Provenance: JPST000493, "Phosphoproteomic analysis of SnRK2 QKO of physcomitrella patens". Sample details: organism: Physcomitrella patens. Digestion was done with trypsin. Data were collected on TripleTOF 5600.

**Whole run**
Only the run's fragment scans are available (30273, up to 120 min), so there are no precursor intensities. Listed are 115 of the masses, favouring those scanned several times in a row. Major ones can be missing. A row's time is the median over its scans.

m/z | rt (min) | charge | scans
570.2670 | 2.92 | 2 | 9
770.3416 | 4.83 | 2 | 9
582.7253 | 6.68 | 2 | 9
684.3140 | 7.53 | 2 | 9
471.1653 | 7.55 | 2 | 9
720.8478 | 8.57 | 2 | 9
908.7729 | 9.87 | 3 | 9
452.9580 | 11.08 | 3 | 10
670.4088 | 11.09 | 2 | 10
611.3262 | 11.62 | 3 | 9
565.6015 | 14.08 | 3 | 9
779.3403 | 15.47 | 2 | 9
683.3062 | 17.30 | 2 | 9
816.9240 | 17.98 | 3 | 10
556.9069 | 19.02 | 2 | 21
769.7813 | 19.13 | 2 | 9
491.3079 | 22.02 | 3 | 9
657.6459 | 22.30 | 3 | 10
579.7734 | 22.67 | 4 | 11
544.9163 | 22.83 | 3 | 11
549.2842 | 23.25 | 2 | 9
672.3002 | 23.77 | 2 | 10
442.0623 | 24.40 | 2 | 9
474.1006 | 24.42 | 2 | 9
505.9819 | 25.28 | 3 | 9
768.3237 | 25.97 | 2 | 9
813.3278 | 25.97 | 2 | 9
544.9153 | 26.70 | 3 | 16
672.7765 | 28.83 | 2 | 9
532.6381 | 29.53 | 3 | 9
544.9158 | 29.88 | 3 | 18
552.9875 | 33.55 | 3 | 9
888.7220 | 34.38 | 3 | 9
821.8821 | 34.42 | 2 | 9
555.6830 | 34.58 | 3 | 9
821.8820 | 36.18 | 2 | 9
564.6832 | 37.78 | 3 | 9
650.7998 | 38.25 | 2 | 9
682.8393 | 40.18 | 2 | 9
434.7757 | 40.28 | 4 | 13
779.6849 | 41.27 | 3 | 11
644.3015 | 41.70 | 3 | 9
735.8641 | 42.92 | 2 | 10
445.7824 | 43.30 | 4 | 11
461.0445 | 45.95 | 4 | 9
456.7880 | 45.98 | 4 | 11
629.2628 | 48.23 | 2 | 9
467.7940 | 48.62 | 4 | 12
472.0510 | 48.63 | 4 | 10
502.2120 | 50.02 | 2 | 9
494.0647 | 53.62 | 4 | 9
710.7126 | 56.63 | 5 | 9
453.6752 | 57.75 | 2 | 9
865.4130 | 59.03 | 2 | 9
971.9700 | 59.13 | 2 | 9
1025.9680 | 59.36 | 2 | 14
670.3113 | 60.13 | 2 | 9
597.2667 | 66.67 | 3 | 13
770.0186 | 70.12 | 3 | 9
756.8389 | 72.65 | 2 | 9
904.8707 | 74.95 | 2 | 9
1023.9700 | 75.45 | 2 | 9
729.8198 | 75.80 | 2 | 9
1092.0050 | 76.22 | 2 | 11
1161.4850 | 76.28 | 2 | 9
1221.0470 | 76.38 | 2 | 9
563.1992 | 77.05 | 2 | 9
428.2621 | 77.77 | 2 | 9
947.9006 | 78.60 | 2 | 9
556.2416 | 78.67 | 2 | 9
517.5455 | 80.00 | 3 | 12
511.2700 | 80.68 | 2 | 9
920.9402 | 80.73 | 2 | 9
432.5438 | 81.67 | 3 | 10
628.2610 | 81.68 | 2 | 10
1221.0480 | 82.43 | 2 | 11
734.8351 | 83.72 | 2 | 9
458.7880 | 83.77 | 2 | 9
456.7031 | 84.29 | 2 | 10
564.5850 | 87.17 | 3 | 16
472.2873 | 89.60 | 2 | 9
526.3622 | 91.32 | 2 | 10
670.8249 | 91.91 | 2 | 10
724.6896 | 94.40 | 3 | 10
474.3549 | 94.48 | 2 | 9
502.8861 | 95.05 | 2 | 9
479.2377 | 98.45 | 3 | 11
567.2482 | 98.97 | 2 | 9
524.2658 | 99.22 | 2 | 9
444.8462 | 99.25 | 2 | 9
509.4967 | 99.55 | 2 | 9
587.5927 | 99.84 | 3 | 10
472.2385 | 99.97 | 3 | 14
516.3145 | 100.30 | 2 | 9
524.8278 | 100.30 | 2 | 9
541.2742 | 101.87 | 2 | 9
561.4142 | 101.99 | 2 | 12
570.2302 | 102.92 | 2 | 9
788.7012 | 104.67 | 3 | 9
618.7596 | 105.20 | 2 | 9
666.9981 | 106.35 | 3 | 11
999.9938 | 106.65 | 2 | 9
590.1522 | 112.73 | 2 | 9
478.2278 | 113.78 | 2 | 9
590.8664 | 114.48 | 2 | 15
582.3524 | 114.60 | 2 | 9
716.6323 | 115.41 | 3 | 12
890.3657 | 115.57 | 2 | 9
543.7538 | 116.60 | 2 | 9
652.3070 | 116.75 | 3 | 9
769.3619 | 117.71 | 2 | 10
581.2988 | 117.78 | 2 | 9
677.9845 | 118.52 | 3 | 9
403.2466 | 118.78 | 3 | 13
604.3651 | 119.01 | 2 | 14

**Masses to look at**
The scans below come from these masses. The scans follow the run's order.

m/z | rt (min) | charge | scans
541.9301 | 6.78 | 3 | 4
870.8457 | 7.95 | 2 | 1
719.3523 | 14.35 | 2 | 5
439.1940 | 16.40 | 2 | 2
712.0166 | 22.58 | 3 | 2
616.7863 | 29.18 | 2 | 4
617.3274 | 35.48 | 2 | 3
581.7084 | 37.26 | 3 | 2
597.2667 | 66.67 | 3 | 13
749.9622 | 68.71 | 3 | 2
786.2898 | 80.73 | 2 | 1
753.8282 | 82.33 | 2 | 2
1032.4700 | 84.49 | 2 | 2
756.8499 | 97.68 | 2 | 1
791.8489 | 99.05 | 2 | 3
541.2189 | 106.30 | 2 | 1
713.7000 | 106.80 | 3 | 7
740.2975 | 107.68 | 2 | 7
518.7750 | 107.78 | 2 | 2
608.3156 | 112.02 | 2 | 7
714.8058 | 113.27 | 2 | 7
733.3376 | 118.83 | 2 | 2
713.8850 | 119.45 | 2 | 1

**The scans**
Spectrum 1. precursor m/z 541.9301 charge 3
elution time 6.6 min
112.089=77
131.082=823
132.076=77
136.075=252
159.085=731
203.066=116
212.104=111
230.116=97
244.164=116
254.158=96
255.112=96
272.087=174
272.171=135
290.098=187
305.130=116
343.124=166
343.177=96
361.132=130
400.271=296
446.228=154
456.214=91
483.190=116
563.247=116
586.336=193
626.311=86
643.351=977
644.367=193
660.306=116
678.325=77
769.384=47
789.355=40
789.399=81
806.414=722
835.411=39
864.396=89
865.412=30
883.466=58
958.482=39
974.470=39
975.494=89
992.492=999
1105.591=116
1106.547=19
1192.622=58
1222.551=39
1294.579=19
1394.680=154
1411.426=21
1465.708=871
Peak labels: Imm-R-NH3 112.089, a2+ 131.082, Imm-Y 136.075, int(SD) 203.066, b3-H2O+ 212.104, b3+ 230.116, y2+ 244.164, int(SDS) 290.098, int(ADR) 343.177, y3+ 400.271, y5+ 586.336, y6+ 643.351, y7-NH3+ 789.399, y7+ 806.414, y8-H2O+ 974.470, y8-NH3+ 975.494, y8+ 992.492, y9+ 1105.591, y10+ 1192.622, y12+ 1394.680, y13+ 1465.708
Top candidate: SAASDSIWYGADRPK
Match confidence: confident, 99%
Alternatives: nothing close

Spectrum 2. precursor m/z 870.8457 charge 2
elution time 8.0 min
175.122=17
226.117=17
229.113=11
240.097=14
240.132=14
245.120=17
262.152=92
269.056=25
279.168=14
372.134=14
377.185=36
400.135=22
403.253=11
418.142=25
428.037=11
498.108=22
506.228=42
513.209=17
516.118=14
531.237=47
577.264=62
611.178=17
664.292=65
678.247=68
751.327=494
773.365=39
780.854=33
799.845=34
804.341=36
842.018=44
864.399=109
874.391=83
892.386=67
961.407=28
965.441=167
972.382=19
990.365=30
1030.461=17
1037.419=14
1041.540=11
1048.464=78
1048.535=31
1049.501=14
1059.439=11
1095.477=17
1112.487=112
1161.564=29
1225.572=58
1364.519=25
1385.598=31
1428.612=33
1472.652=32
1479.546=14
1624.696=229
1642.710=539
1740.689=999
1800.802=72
Peak labels: y1+ 175.122, y2-NH3+ 245.120, y2+ 262.152, b2+ 269.056, y3+ 377.185, b4-H3PO4+ 418.142, b4-H2O+ 498.108, y4+ 506.228, b4+ 516.118, b5-H3PO4+ 531.237, y5+ 577.264, b5-H2O+ 611.178, y6+ 664.292, b6-H3PO4+ 678.247, y7+ 751.327, y8+ 864.399, b8-H3PO4+ 892.386, y9+ 965.441, b8+ 990.365, y10-NH3+ 1095.477, y10+ 1112.487, y11+ 1225.572, b12+ 1364.519, y12+ 1385.598, y13+ 1472.652, b13+ 1479.546, precursor+ 1740.689
Top candidate: S[Phospho]TSC[Carbamidomethyl]LM[Oxidation]TISSAEDSR
Match confidence: leaning, 80%
Alternatives: ST[Phospho]SC[Carbamidomethyl]LM[Oxidation]TISSAEDSR (doubtful, 15%)
The fragments leave the site open.

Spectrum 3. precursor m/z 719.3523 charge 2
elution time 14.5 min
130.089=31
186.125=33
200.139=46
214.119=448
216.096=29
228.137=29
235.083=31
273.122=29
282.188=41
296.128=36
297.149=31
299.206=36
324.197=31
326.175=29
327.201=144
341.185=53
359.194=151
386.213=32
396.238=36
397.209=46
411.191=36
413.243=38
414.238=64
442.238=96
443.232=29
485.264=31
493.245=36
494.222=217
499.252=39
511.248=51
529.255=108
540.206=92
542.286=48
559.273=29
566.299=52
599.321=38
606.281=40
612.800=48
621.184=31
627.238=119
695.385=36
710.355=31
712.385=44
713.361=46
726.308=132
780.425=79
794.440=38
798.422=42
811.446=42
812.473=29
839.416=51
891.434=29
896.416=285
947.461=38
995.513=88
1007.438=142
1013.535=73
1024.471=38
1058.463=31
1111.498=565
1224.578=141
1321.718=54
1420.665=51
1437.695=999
Peak labels: a2+ 186.125, b2+ 214.119, int(SQG) 273.122, a3+ 299.206, b3+ 327.201, y3-H2O+ 341.185, y3+ 359.194, b4-NH3+ 397.209, y7-H2O++ 411.191, b4+ 414.238, y4-H3PO4+ 442.238, y5-H3PO4+ 529.255, y4+ 540.206, b5+ 542.286, b6+ 599.321, y11++ 612.800, y5+ 627.238, b7-NH3+ 695.385, precursor-H2O++ 710.355, b7+ 712.385, y6+ 726.308, b8-NH3+ 794.440, y8-H3PO4+ 798.422, y8+ 896.416, y9-NH3+ 1007.438, y10-H3PO4+ 1013.535, y9+ 1024.471, y10+ 1111.498, y11+ 1224.578, precursor+ 1437.695
Top candidate: VNISQGLVST[Phospho]PDK
Match confidence: confident, 98%
Alternatives: nothing close

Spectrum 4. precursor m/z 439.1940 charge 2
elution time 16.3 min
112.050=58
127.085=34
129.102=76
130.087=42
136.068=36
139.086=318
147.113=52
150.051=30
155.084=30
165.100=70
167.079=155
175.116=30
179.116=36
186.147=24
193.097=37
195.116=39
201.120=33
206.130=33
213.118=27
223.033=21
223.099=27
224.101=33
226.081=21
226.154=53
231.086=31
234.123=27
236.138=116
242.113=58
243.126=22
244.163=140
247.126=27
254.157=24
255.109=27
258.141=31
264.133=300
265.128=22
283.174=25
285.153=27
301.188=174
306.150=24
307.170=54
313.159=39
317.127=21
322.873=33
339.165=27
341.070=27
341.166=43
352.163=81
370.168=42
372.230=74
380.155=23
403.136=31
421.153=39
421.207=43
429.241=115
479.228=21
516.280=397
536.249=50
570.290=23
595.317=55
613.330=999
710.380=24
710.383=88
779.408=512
Peak labels: y1-H2O+ 129.102, y1-NH3+ 130.087, y1+ 147.113, b2-H3PO4+ 167.079, int(PSG-H2O) 224.101, y2-H2O+ 226.154, int(PSG) 242.113, y2+ 244.163, b3-H3PO4+ 264.133, y3-H2O+ 283.174, y3+ 301.188, y7++ 307.170, int(PPSG) 339.165, y4+ 372.230, y5+ 429.241, b6-H3PO4+ 479.228, y6+ 516.280, b7-H3PO4+ 536.249, y7-H2O+ 595.317, y7+ 613.330, y8+ 710.383
Top candidate: S[Phospho]PPSGAGPK
Match confidence: confident, 99%
Alternatives: nothing close

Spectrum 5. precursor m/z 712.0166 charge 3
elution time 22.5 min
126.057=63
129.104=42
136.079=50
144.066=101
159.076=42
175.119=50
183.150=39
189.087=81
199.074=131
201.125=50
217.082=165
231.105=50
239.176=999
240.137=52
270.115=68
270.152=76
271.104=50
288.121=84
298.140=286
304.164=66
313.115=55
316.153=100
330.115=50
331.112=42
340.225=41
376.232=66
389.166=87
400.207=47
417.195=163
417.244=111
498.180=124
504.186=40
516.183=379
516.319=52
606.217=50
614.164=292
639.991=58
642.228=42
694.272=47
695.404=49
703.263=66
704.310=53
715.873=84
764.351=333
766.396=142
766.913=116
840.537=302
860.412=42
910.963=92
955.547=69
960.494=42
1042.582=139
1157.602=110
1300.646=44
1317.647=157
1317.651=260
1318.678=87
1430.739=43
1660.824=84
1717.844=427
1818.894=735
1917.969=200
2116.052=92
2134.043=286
Peak labels: int(TG) 159.076, y1+ 175.119, a2+ 189.087, b2-H2O+ 199.074, int(TV) 201.125, b2+ 217.082, int(TGE) 288.121, b3-H2O+ 298.140, y2+ 304.164, b3+ 316.153, int(TGET) 389.166, b4+ 417.195, y3+ 417.244, y4+ 516.319, y17+++ 639.991, y6-NH3+ 695.404, b7+ 704.310, y12++ 715.873, y13++ 766.396, y7+ 840.537, y8+ 955.547, y9+ 1042.582, y10+ 1157.602, y11-NH3+ 1300.646, y11+ 1317.647, y12+ 1430.739, y14+ 1660.824, y15+ 1717.844, y16+ 1818.894, y17+ 1917.969, precursor+ 2134.043
Top candidate: DTVTGETLC[Carbamidomethyl]DSDKPVVLER
Match confidence: confident, 99%
Alternatives: nothing close

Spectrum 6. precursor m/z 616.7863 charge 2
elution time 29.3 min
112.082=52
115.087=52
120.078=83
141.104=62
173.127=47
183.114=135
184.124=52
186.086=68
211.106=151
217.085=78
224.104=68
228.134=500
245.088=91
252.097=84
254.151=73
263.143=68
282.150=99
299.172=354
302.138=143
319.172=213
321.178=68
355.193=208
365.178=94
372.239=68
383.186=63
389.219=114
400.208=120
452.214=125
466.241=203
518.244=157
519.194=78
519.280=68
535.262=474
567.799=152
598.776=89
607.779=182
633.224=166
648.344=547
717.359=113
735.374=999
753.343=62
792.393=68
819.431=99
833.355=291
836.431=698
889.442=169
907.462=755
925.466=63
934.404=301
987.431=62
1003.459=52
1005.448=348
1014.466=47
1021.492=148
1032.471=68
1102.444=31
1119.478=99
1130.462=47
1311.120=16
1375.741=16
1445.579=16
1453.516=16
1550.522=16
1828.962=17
Peak labels: int(NA) 186.086, b2-NH3+ 211.106, b2+ 228.134, b3+ 299.172, y3+ 319.172, y4+ 466.241, y5-H3PO4+ 535.262, precursor-H3PO4++ 567.799, precursor-H2O++ 607.779, y6-H3PO4+ 648.344, y7-H3PO4+ 735.374, y7+ 833.355, y8-H3PO4+ 836.431, y9-H3PO4+ 907.462, y8+ 934.404, y9-H2O+ 987.431, y9+ 1005.448, y10+ 1119.478
Top candidate: LNATSLS[Phospho]FGSR
Match confidence: confident, 99%
Alternatives: nothing close

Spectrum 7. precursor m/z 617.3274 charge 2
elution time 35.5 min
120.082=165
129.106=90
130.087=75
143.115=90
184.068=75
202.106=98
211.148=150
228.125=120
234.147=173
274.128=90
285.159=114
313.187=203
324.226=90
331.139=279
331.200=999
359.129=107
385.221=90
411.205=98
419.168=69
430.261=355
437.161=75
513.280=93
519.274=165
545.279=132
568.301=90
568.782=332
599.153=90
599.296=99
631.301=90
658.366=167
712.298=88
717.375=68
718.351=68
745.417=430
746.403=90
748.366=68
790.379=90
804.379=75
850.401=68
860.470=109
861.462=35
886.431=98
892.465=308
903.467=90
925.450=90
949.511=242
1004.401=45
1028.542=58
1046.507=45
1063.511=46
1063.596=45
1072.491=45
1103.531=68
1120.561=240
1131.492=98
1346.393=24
Peak labels: Imm-F 120.082, y1-NH3+ 130.087, a2+ 143.115, y2+ 234.147, b3+ 285.159, y3-H2O+ 313.187, y3+ 331.200, y4+ 430.261, y6+ 658.366, y7+ 745.417, b8+ 804.379, b9-NH3+ 886.431, y8+ 892.465, b9+ 903.467, y9+ 949.511, y10-NH3+ 1046.507, y11-NH3+ 1103.531, y11+ 1120.561
Top candidate: IGNGFSLDVPSK
Match confidence: confident, 99%
Alternatives: nothing close

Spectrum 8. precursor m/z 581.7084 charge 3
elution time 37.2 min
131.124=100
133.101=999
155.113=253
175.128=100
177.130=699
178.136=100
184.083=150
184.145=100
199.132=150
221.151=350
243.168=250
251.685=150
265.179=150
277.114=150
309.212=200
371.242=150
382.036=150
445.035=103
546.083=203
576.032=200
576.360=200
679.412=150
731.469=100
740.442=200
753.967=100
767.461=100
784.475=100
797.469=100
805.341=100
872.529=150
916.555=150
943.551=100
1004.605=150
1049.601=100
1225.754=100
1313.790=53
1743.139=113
Peak labels: no assignments
Top candidate: not identified

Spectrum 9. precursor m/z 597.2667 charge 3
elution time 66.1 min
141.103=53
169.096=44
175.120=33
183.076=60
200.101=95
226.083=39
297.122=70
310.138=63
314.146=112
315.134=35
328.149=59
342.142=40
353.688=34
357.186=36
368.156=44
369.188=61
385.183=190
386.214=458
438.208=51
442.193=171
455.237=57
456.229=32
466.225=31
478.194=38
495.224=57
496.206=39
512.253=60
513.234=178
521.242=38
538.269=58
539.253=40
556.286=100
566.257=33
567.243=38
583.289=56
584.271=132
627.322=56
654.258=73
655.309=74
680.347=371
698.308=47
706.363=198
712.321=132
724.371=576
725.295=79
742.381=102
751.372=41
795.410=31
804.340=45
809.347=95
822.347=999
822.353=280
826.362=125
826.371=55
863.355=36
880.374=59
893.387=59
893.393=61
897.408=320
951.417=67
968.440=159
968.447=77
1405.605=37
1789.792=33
Peak labels: int(AP-CO) 141.103, int(AP) 169.096, y1+ 175.120, b2-NH3+ 183.076, b2+ 200.101, b3-NH3+ 297.122, int(PTE-H2O) 310.138, b3+ 314.146, int(PTE) 328.149, a4+ 357.186, b4-NH3+ 368.156, y4-NH3+ 369.188, b4+ 385.183, y4+ 386.214, int(PTEN) 442.193, y5-H3PO4+ 455.237, int(PTENA) 513.234, y6-H3PO4+ 556.286, b6-NH3+ 566.257, b6+ 583.289, int(PTENAA) 584.271, y7-H3PO4+ 627.322, y6+ 654.258, b7+ 712.321, y8-H3PO4+ 724.371, y7+ 725.295, y9-H3PO4+ 795.410, y8-H2O+ 804.340, b8-NH3+ 809.347, y8+ 822.353, b8+ 826.371, b9-NH3+ 880.374, y9+ 893.387, b9+ 897.408, b10-NH3+ 951.417, b10+ 968.440, y14+ 1405.605, precursor+ 1789.792
Top candidate: AQNAPTENAAPATS[Phospho]PGGR
Match confidence: fairly confident, 95%
Alternatives: nothing close

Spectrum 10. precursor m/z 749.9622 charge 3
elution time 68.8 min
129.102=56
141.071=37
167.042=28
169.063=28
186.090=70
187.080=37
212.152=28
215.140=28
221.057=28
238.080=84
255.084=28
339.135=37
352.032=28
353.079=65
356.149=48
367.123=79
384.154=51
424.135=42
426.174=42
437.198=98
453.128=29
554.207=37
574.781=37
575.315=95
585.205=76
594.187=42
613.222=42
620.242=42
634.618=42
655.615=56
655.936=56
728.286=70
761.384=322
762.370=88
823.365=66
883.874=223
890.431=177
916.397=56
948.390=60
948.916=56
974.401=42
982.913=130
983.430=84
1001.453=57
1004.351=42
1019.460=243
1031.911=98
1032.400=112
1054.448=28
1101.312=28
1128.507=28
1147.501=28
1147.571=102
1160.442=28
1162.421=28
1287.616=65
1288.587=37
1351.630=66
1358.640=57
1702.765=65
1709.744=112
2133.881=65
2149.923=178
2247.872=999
Peak labels: b2-NH3+ 169.063, b2+ 186.090, b3+ 353.079, b4-H3PO4+ 384.154, y8-NH3++ 437.198, y5+ 575.315, b7-H3PO4+ 613.222, y7+ 761.384, y17++ 883.874, y8+ 890.431, y18++ 948.390, y19-H3PO4++ 982.913, y9-H2O+ 1001.453, y9+ 1019.460, y19++ 1031.911, b11+ 1101.312, y10+ 1147.571, y12+ 1351.630, y17-CH4SO+ 1702.765, y16+ 1709.744
Top candidate: ANS[Phospho]EGGDDAGM[Oxidation]KEEGETEAVR
Match confidence: confident, 99%
Alternatives: nothing close

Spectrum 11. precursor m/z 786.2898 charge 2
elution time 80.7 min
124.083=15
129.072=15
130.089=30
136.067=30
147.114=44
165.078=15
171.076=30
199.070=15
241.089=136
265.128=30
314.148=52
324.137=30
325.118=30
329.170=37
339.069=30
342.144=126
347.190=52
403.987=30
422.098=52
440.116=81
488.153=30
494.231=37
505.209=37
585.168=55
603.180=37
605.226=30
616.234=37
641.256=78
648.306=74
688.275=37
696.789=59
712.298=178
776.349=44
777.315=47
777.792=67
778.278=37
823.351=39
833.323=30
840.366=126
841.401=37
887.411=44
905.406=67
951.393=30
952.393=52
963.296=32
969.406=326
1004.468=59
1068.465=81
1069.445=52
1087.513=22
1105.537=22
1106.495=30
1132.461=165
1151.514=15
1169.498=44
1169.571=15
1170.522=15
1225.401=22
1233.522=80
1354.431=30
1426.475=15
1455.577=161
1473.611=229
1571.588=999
Peak labels: y1+ 147.114, b3-H3PO4+ 241.089, b3+ 339.069, b4-H3PO4+ 342.144, y3+ 347.190, b4+ 440.116, y4+ 494.231, b5-H3PO4+ 505.209, b5-H2O+ 585.168, b5+ 603.180, y5+ 641.256, y6+ 712.298, precursor-NH3++ 777.792, y7+ 840.366, y8-CH4SO+ 905.406, y8-H2O+ 951.393, y8-NH3+ 952.393, y8+ 969.406, y9-CH4SO+ 1068.465, y9+ 1132.461, b10+ 1225.401, y10+ 1233.522, b11+ 1354.431
Top candidate: S[Phospho]GNTYEQAM[Oxidation]M[Oxidation]EAK
Match confidence: confident, 99%
Alternatives: nothing close

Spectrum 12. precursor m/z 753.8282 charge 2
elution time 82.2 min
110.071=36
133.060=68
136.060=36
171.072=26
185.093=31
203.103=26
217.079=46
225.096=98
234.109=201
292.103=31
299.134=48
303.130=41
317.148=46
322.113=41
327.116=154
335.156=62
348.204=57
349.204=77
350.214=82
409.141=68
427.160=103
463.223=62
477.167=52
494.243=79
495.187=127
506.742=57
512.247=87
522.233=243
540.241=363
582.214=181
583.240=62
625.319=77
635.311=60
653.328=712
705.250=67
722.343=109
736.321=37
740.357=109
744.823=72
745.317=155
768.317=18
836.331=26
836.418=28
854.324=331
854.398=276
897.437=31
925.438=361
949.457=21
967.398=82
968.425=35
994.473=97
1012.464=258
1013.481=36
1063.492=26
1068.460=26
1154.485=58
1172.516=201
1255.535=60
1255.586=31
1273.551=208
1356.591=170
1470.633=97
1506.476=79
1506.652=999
Peak labels: Imm-H 110.071, y1+ 133.060, int(TT-H2O) 185.093, int(TT) 203.103, y2-NH3+ 217.079, b2+ 225.096, y2+ 234.109, y3-H2O+ 317.148, b3-H2O+ 322.113, y3+ 335.156, b4-H2O+ 409.141, b4+ 427.160, b9++ 463.223, y4-H2O+ 477.167, y4+ 495.187, b10++ 506.742, a5+ 512.247, b5-H2O+ 522.233, b5+ 540.241, y5+ 582.214, b6-H2O+ 635.311, b6+ 653.328, b7-H2O+ 722.343, b7+ 740.357, precursor-H2O++ 744.823, precursor-NH3++ 745.317, y8-H2O+ 836.331, y8+ 854.324, b8+ 854.398, a9+ 897.437, b9+ 925.438, y9+ 967.398, b10-H2O+ 994.473, b10+ 1012.464, y10-NH3+ 1063.492, b11-H2O+ 1154.485, b11+ 1172.516, b12-H2O+ 1255.535, b12+ 1273.551, b13-H2O+ 1356.591, precursor+ 1506.652
Top candidate: HSDSIISNASC[Carbamidomethyl]TTN
Match confidence: confident, 99%
Alternatives: nothing close

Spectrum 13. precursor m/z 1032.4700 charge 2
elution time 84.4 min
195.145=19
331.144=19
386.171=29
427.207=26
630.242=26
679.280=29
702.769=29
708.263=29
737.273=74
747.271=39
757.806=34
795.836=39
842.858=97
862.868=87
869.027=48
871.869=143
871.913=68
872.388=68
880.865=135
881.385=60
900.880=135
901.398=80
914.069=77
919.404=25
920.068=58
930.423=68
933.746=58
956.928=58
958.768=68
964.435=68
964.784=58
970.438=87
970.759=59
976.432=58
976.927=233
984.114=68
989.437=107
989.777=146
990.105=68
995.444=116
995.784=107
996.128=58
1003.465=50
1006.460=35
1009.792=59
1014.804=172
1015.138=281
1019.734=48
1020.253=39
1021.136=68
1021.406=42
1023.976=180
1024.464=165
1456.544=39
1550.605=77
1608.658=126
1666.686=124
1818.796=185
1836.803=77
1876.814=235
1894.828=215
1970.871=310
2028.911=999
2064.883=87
Peak labels: no assignments
Top candidate: not identified

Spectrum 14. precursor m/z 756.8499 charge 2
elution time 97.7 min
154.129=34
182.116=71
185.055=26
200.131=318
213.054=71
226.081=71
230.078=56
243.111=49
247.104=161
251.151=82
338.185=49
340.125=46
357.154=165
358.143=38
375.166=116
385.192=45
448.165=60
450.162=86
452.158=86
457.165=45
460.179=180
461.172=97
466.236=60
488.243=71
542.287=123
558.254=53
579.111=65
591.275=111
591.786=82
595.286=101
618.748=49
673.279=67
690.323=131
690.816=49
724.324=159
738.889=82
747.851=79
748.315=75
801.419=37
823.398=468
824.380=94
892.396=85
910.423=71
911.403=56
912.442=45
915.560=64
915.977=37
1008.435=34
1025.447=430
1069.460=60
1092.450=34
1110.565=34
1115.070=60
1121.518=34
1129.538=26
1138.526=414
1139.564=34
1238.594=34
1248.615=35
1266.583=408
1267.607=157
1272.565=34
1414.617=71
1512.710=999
Peak labels: y2-NH3+ 230.078, y2+ 247.104, b2+ 251.151, b3+ 338.185, y3-NH3+ 358.143, y3+ 375.166, b4+ 466.236, y4+ 488.243, b5+ 595.286, y6-NH3+ 673.279, b12++ 690.816, b6+ 724.324, precursor-H2O++ 747.851, b7+ 823.398, b8+ 910.423, b9-NH3+ 1008.435, b9+ 1025.447, b10-NH3+ 1121.518, b10+ 1138.526, a11+ 1238.594, b11+ 1266.583
Top candidate: HLSQEEVSDLQNN
Match confidence: confident, 99%
Alternatives: nothing close

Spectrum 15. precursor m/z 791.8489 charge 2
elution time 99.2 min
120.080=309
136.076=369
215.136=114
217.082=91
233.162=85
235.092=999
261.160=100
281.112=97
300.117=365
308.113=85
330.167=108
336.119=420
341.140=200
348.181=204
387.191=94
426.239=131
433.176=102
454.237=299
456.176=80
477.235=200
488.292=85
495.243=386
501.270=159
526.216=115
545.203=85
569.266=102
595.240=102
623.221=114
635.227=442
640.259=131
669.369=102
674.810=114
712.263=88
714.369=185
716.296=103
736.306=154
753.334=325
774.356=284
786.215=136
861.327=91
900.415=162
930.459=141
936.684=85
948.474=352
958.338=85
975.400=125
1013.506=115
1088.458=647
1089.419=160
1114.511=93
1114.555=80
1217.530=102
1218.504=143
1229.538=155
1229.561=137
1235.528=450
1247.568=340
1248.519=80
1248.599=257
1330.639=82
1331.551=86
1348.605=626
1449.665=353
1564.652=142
Peak labels: Imm-F 120.080, Imm-Y 136.076, y2-H2O+ 217.082, y2+ 235.092, int(IF) 261.160, int(PSD) 300.117, y3-H2O+ 330.167, b3+ 336.119, y3+ 348.181, b4+ 433.176, int(DPEN) 456.176, y4-H2O+ 477.235, y4+ 495.243, int(PSDPE) 526.216, b6+ 635.227, int(PSDPEN) 640.259, b8+ 861.327, y8-H2O+ 930.459, y8+ 948.474, b9-NH3+ 958.338, b10+ 1088.458, b11-H2O+ 1217.530, b11-NH3+ 1218.504, y11-H2O+ 1229.561, b11+ 1235.528, y11+ 1247.568, b12+ 1348.605, b13+ 1449.665
Top candidate: DGYPSDPENIFLTD
Match confidence: confident, 99%
Alternatives: nothing close

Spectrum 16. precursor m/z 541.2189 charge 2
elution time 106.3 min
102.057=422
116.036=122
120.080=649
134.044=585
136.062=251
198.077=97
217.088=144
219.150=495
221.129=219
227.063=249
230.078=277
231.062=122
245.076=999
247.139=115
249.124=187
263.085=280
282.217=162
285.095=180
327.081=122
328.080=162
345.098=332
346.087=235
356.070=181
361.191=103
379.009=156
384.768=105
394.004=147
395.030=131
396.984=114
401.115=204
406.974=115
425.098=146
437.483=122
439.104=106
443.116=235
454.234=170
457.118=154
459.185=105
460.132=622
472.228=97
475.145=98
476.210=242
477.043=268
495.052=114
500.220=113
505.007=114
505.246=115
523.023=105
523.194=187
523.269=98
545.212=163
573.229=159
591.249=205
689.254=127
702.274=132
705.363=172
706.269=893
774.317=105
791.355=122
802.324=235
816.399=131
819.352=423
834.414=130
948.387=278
Peak labels: y1-H2O+ 116.036, Imm-F 120.080, y1+ 134.044, a2+ 219.150, int(ND) 230.078, int(DD) 231.062, y2-H2O+ 245.076, y2+ 263.085, int(DDD) 346.087, b3+ 361.191, b4-NH3+ 459.185, int(NDDD) 460.132, b4+ 476.210, b5-H2O+ 573.229, b5+ 591.249, b6-NH3+ 689.254, b6+ 706.269, a7+ 791.355, b7-NH3+ 802.324, b7+ 819.352, b8+ 948.387
Top candidate: FVNDDDIED
Match confidence: confident, 99%
Alternatives: nothing close

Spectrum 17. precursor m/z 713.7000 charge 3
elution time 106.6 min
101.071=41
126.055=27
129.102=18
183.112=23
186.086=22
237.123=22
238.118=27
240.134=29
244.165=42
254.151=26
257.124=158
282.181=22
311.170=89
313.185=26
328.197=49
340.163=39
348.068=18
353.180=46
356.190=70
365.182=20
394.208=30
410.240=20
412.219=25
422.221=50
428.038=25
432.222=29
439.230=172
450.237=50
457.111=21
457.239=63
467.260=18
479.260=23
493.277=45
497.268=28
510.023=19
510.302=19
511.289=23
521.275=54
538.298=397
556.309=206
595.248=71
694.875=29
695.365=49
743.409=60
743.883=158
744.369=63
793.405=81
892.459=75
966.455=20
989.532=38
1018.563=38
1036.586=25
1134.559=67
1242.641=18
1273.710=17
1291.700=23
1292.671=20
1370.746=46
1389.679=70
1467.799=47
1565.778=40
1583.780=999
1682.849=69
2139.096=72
Peak labels: a2+ 101.071, y1-H2O+ 129.102, int(GQ) 186.086, int(APA) 240.134, y2+ 244.165, b3+ 257.124, int(APAA) 311.170, y3-H3PO4+ 313.185, a4+ 328.197, int(PPSA) 353.180, b4+ 356.190, int(PAAAT) 412.219, b5-H2O+ 439.230, int(PPPSA) 450.237, b5+ 457.239, y5-H3PO4+ 497.268, int(PPSAPA) 521.275, b6-H2O+ 538.298, b6+ 556.309, y5+ 595.248, y15-H3PO4++ 694.875, y16-H3PO4++ 743.409, y18++ 892.459, y9+ 966.455, y11-H3PO4+ 1036.586, y11+ 1134.559, y14-H3PO4+ 1291.700, y14+ 1389.679, y16-H2O+ 1565.778, y16+ 1583.780, y17+ 1682.849
Top candidate: AGQVTVPPPSAPAAATKPSS[Phospho]PK
Match confidence: fairly confident, 90%
Alternatives: AGQVTVPPPSAPAAATKPS[Phospho]SPK (doubtful, 10%)
The fragments leave the site open.

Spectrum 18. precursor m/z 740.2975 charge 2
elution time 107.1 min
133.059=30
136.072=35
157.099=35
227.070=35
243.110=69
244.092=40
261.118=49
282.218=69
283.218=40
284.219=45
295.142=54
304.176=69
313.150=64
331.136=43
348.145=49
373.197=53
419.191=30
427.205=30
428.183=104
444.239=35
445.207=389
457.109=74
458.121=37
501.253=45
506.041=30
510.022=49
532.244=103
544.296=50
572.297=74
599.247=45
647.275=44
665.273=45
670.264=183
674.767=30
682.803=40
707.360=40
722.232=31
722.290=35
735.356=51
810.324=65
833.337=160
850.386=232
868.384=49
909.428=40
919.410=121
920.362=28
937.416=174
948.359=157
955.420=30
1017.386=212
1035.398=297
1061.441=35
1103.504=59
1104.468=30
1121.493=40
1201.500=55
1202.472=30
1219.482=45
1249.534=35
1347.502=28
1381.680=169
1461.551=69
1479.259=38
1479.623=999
Peak labels: y1+ 133.059, y2-H2O+ 243.110, y2-NH3+ 244.092, y2+ 261.118, b2+ 304.176, int(PSQ) 313.150, y3+ 348.145, b3-H3PO4+ 373.197, y4-NH3+ 428.183, b4-H3PO4+ 444.239, y4+ 445.207, b5-H3PO4+ 501.253, y5+ 532.244, b6-H3PO4+ 572.297, y6+ 647.275, b12-H2O++ 665.273, b6+ 670.264, b7-H3PO4+ 735.356, y7+ 810.324, b7+ 833.337, b8-H3PO4+ 850.386, y9-H2O+ 920.362, b9-H3PO4+ 937.416, b8+ 948.359, b9-H2O+ 1017.386, b9+ 1035.398, b11-H3PO4+ 1121.493, b11-NH3+ 1202.472, b11+ 1219.482
Top candidate: RFS[Phospho]AGAYDSPSQN
Match confidence: confident, 99%
Alternatives: nothing close

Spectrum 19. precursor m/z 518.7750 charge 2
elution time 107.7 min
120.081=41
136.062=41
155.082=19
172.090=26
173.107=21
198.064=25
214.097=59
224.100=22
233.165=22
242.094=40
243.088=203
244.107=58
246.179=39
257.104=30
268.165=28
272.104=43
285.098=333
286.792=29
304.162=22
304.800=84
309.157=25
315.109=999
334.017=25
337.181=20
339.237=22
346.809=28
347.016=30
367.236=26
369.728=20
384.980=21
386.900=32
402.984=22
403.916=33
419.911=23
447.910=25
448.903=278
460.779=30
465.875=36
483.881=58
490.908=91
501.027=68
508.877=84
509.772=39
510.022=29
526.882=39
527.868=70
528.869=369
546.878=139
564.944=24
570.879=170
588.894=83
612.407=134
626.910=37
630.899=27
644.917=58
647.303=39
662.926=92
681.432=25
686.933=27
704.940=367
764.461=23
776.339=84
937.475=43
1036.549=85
Peak labels: y2+ 246.179, precursor-H2O++ 509.772, y6+ 612.407, y7-H3PO4+ 681.432, y9+ 937.475, precursor+ 1036.549
Top candidate: VGTS[Phospho]PGLVVK
Match confidence: leaning, 80%
Alternatives: VGT[Phospho]SPGLVVK (doubtful, 10%)
The fragments leave the site open.

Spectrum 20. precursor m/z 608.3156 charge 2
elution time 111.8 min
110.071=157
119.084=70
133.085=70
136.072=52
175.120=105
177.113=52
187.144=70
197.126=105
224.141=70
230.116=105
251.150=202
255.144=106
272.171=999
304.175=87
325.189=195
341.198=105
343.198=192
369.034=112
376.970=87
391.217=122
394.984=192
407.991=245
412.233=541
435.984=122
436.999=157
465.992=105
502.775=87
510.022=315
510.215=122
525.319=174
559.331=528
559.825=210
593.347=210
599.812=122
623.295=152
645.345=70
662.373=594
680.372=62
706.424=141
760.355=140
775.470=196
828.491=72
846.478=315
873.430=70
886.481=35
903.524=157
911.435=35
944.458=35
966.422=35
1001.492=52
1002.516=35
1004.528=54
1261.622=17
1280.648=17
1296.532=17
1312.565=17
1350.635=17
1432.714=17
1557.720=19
Peak labels: Imm-H 110.071, y1+ 175.120, a2+ 187.144, b2-H2O+ 197.126, int(IH) 251.150, y2-NH3+ 255.144, y2+ 272.171, b3-H2O+ 325.189, y3-H3PO4+ 341.198, b3+ 343.198, y4-H3PO4+ 412.233, y4+ 510.215, y5-H3PO4+ 525.319, precursor-H3PO4++ 559.331, b5+ 593.347, precursor-NH3++ 599.812, y5+ 623.295, y6-H3PO4+ 662.373, b6+ 706.424, y6+ 760.355, y7-H3PO4+ 775.470, b8-H3PO4+ 846.478, y7+ 873.430, y8-H3PO4+ 903.524, b8+ 944.458, y8+ 1001.492
Top candidate: LTQIHIAS[Phospho]PR
Match confidence: confident, 99%
Alternatives: nothing close

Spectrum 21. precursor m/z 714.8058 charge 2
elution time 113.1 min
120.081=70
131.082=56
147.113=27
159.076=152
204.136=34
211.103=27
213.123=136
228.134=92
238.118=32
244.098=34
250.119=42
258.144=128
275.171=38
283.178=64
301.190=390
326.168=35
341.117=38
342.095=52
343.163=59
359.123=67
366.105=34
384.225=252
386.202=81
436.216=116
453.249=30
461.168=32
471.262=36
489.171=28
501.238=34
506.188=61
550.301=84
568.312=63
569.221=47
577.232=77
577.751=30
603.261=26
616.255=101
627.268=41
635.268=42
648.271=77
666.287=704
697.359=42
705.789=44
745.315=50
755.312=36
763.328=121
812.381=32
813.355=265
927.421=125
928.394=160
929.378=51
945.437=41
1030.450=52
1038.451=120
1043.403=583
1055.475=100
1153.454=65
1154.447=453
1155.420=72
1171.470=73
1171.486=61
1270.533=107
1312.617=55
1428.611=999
Peak labels: no assignments
Top candidate: not identified

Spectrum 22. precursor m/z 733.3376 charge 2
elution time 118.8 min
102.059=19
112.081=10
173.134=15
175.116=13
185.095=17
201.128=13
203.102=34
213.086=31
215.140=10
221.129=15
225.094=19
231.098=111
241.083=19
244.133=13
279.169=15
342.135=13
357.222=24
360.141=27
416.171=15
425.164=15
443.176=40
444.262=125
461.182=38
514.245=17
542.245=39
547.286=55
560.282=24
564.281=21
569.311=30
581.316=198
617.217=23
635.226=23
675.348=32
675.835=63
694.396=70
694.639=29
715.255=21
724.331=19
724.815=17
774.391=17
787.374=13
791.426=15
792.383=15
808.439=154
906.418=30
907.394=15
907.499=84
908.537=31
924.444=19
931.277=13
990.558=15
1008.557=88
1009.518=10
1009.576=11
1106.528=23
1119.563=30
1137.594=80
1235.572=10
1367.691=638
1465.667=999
Peak labels: y1+ 175.116, a2+ 203.102, b2-H2O+ 213.086, b2+ 231.098, b3-H2O+ 342.135, y3-H3PO4+ 357.222, b3+ 360.141, b4-H2O+ 443.176, y4-H3PO4+ 444.262, b4+ 461.182, b5-H2O+ 542.245, y10-H3PO4++ 569.311, y5-H3PO4+ 581.316, y6-H3PO4+ 694.396, precursor-H2O++ 724.331, precursor-NH3++ 724.815, b7+ 787.374, y6+ 792.383, y7-H3PO4+ 808.439, y7+ 906.418, y8-H3PO4+ 907.499, b8+ 924.444, y9-H3PO4+ 1008.557, y9+ 1106.528, y10-H3PO4+ 1137.594, y10+ 1235.572, precursor+ 1465.667
Top candidate: TEETVNLHSLS[Phospho]R
Match confidence: leaning, 80%
Alternatives: TEETVNLHS[Phospho]LSR (doubtful, 20%)
The fragments leave the site open.

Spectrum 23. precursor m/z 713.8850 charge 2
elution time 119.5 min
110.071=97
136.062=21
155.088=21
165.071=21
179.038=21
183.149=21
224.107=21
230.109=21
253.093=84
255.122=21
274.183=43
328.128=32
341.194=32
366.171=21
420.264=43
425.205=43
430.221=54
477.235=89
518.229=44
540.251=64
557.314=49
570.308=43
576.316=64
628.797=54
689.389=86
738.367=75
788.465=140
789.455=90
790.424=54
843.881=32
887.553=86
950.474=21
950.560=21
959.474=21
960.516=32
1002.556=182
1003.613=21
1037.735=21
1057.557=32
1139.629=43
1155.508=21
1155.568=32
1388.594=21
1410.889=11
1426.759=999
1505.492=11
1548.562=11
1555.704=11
Peak labels: Imm-H 110.071, y5+ 477.235, b5+ 540.251, y11++ 570.308, y6+ 576.316, y7+ 689.389, b7+ 738.367, y8+ 788.465, y10+ 1002.556, y11+ 1139.629, precursor+ 1426.759
Top candidate: STVHDVVLVGGSTR
Match confidence: leaning, 70%
Alternatives: SSIHDVVLVGGSTR (doubtful, 20%)
More than one peptide fits the precursor and some of the fragments.

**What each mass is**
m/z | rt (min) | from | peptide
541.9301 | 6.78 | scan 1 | SAASDSIWYGADRPK
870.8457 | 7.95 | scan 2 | S[Phospho]TSC[Carbamidomethyl]LM[Oxidation]TISSAEDSR (site uncertain)
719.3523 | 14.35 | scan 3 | VNISQGLVST[Phospho]PDK
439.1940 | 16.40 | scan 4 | S[Phospho]PPSGAGPK
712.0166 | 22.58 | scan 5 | DTVTGETLC[Carbamidomethyl]DSDKPVVLER
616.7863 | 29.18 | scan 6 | LNATSLS[Phospho]FGSR
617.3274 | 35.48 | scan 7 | IGNGFSLDVPSK
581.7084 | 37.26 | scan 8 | no label
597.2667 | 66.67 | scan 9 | AQNAPTENAAPATS[Phospho]PGGR
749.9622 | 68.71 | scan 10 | ANS[Phospho]EGGDDAGM[Oxidation]KEEGETEAVR
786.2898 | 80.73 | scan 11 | S[Phospho]GNTYEQAM[Oxidation]M[Oxidation]EAK
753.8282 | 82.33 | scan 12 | HSDSIISNASC[Carbamidomethyl]TTN
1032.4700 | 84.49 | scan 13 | no label
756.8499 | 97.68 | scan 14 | HLSQEEVSDLQNN
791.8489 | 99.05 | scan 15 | DGYPSDPENIFLTD
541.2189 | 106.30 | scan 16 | FVNDDDIED
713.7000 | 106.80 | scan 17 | AGQVTVPPPSAPAAATKPSS[Phospho]PK (site uncertain)
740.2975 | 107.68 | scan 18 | RFS[Phospho]AGAYDSPSQN
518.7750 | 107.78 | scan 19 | VGTS[Phospho]PGLVVK (site uncertain)
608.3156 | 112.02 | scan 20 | LTQIHIAS[Phospho]PR
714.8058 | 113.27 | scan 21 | no label
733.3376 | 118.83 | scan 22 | TEETVNLHSLS[Phospho]R (site uncertain)
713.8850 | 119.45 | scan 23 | STVHDVVLVGGSTR (uncertain)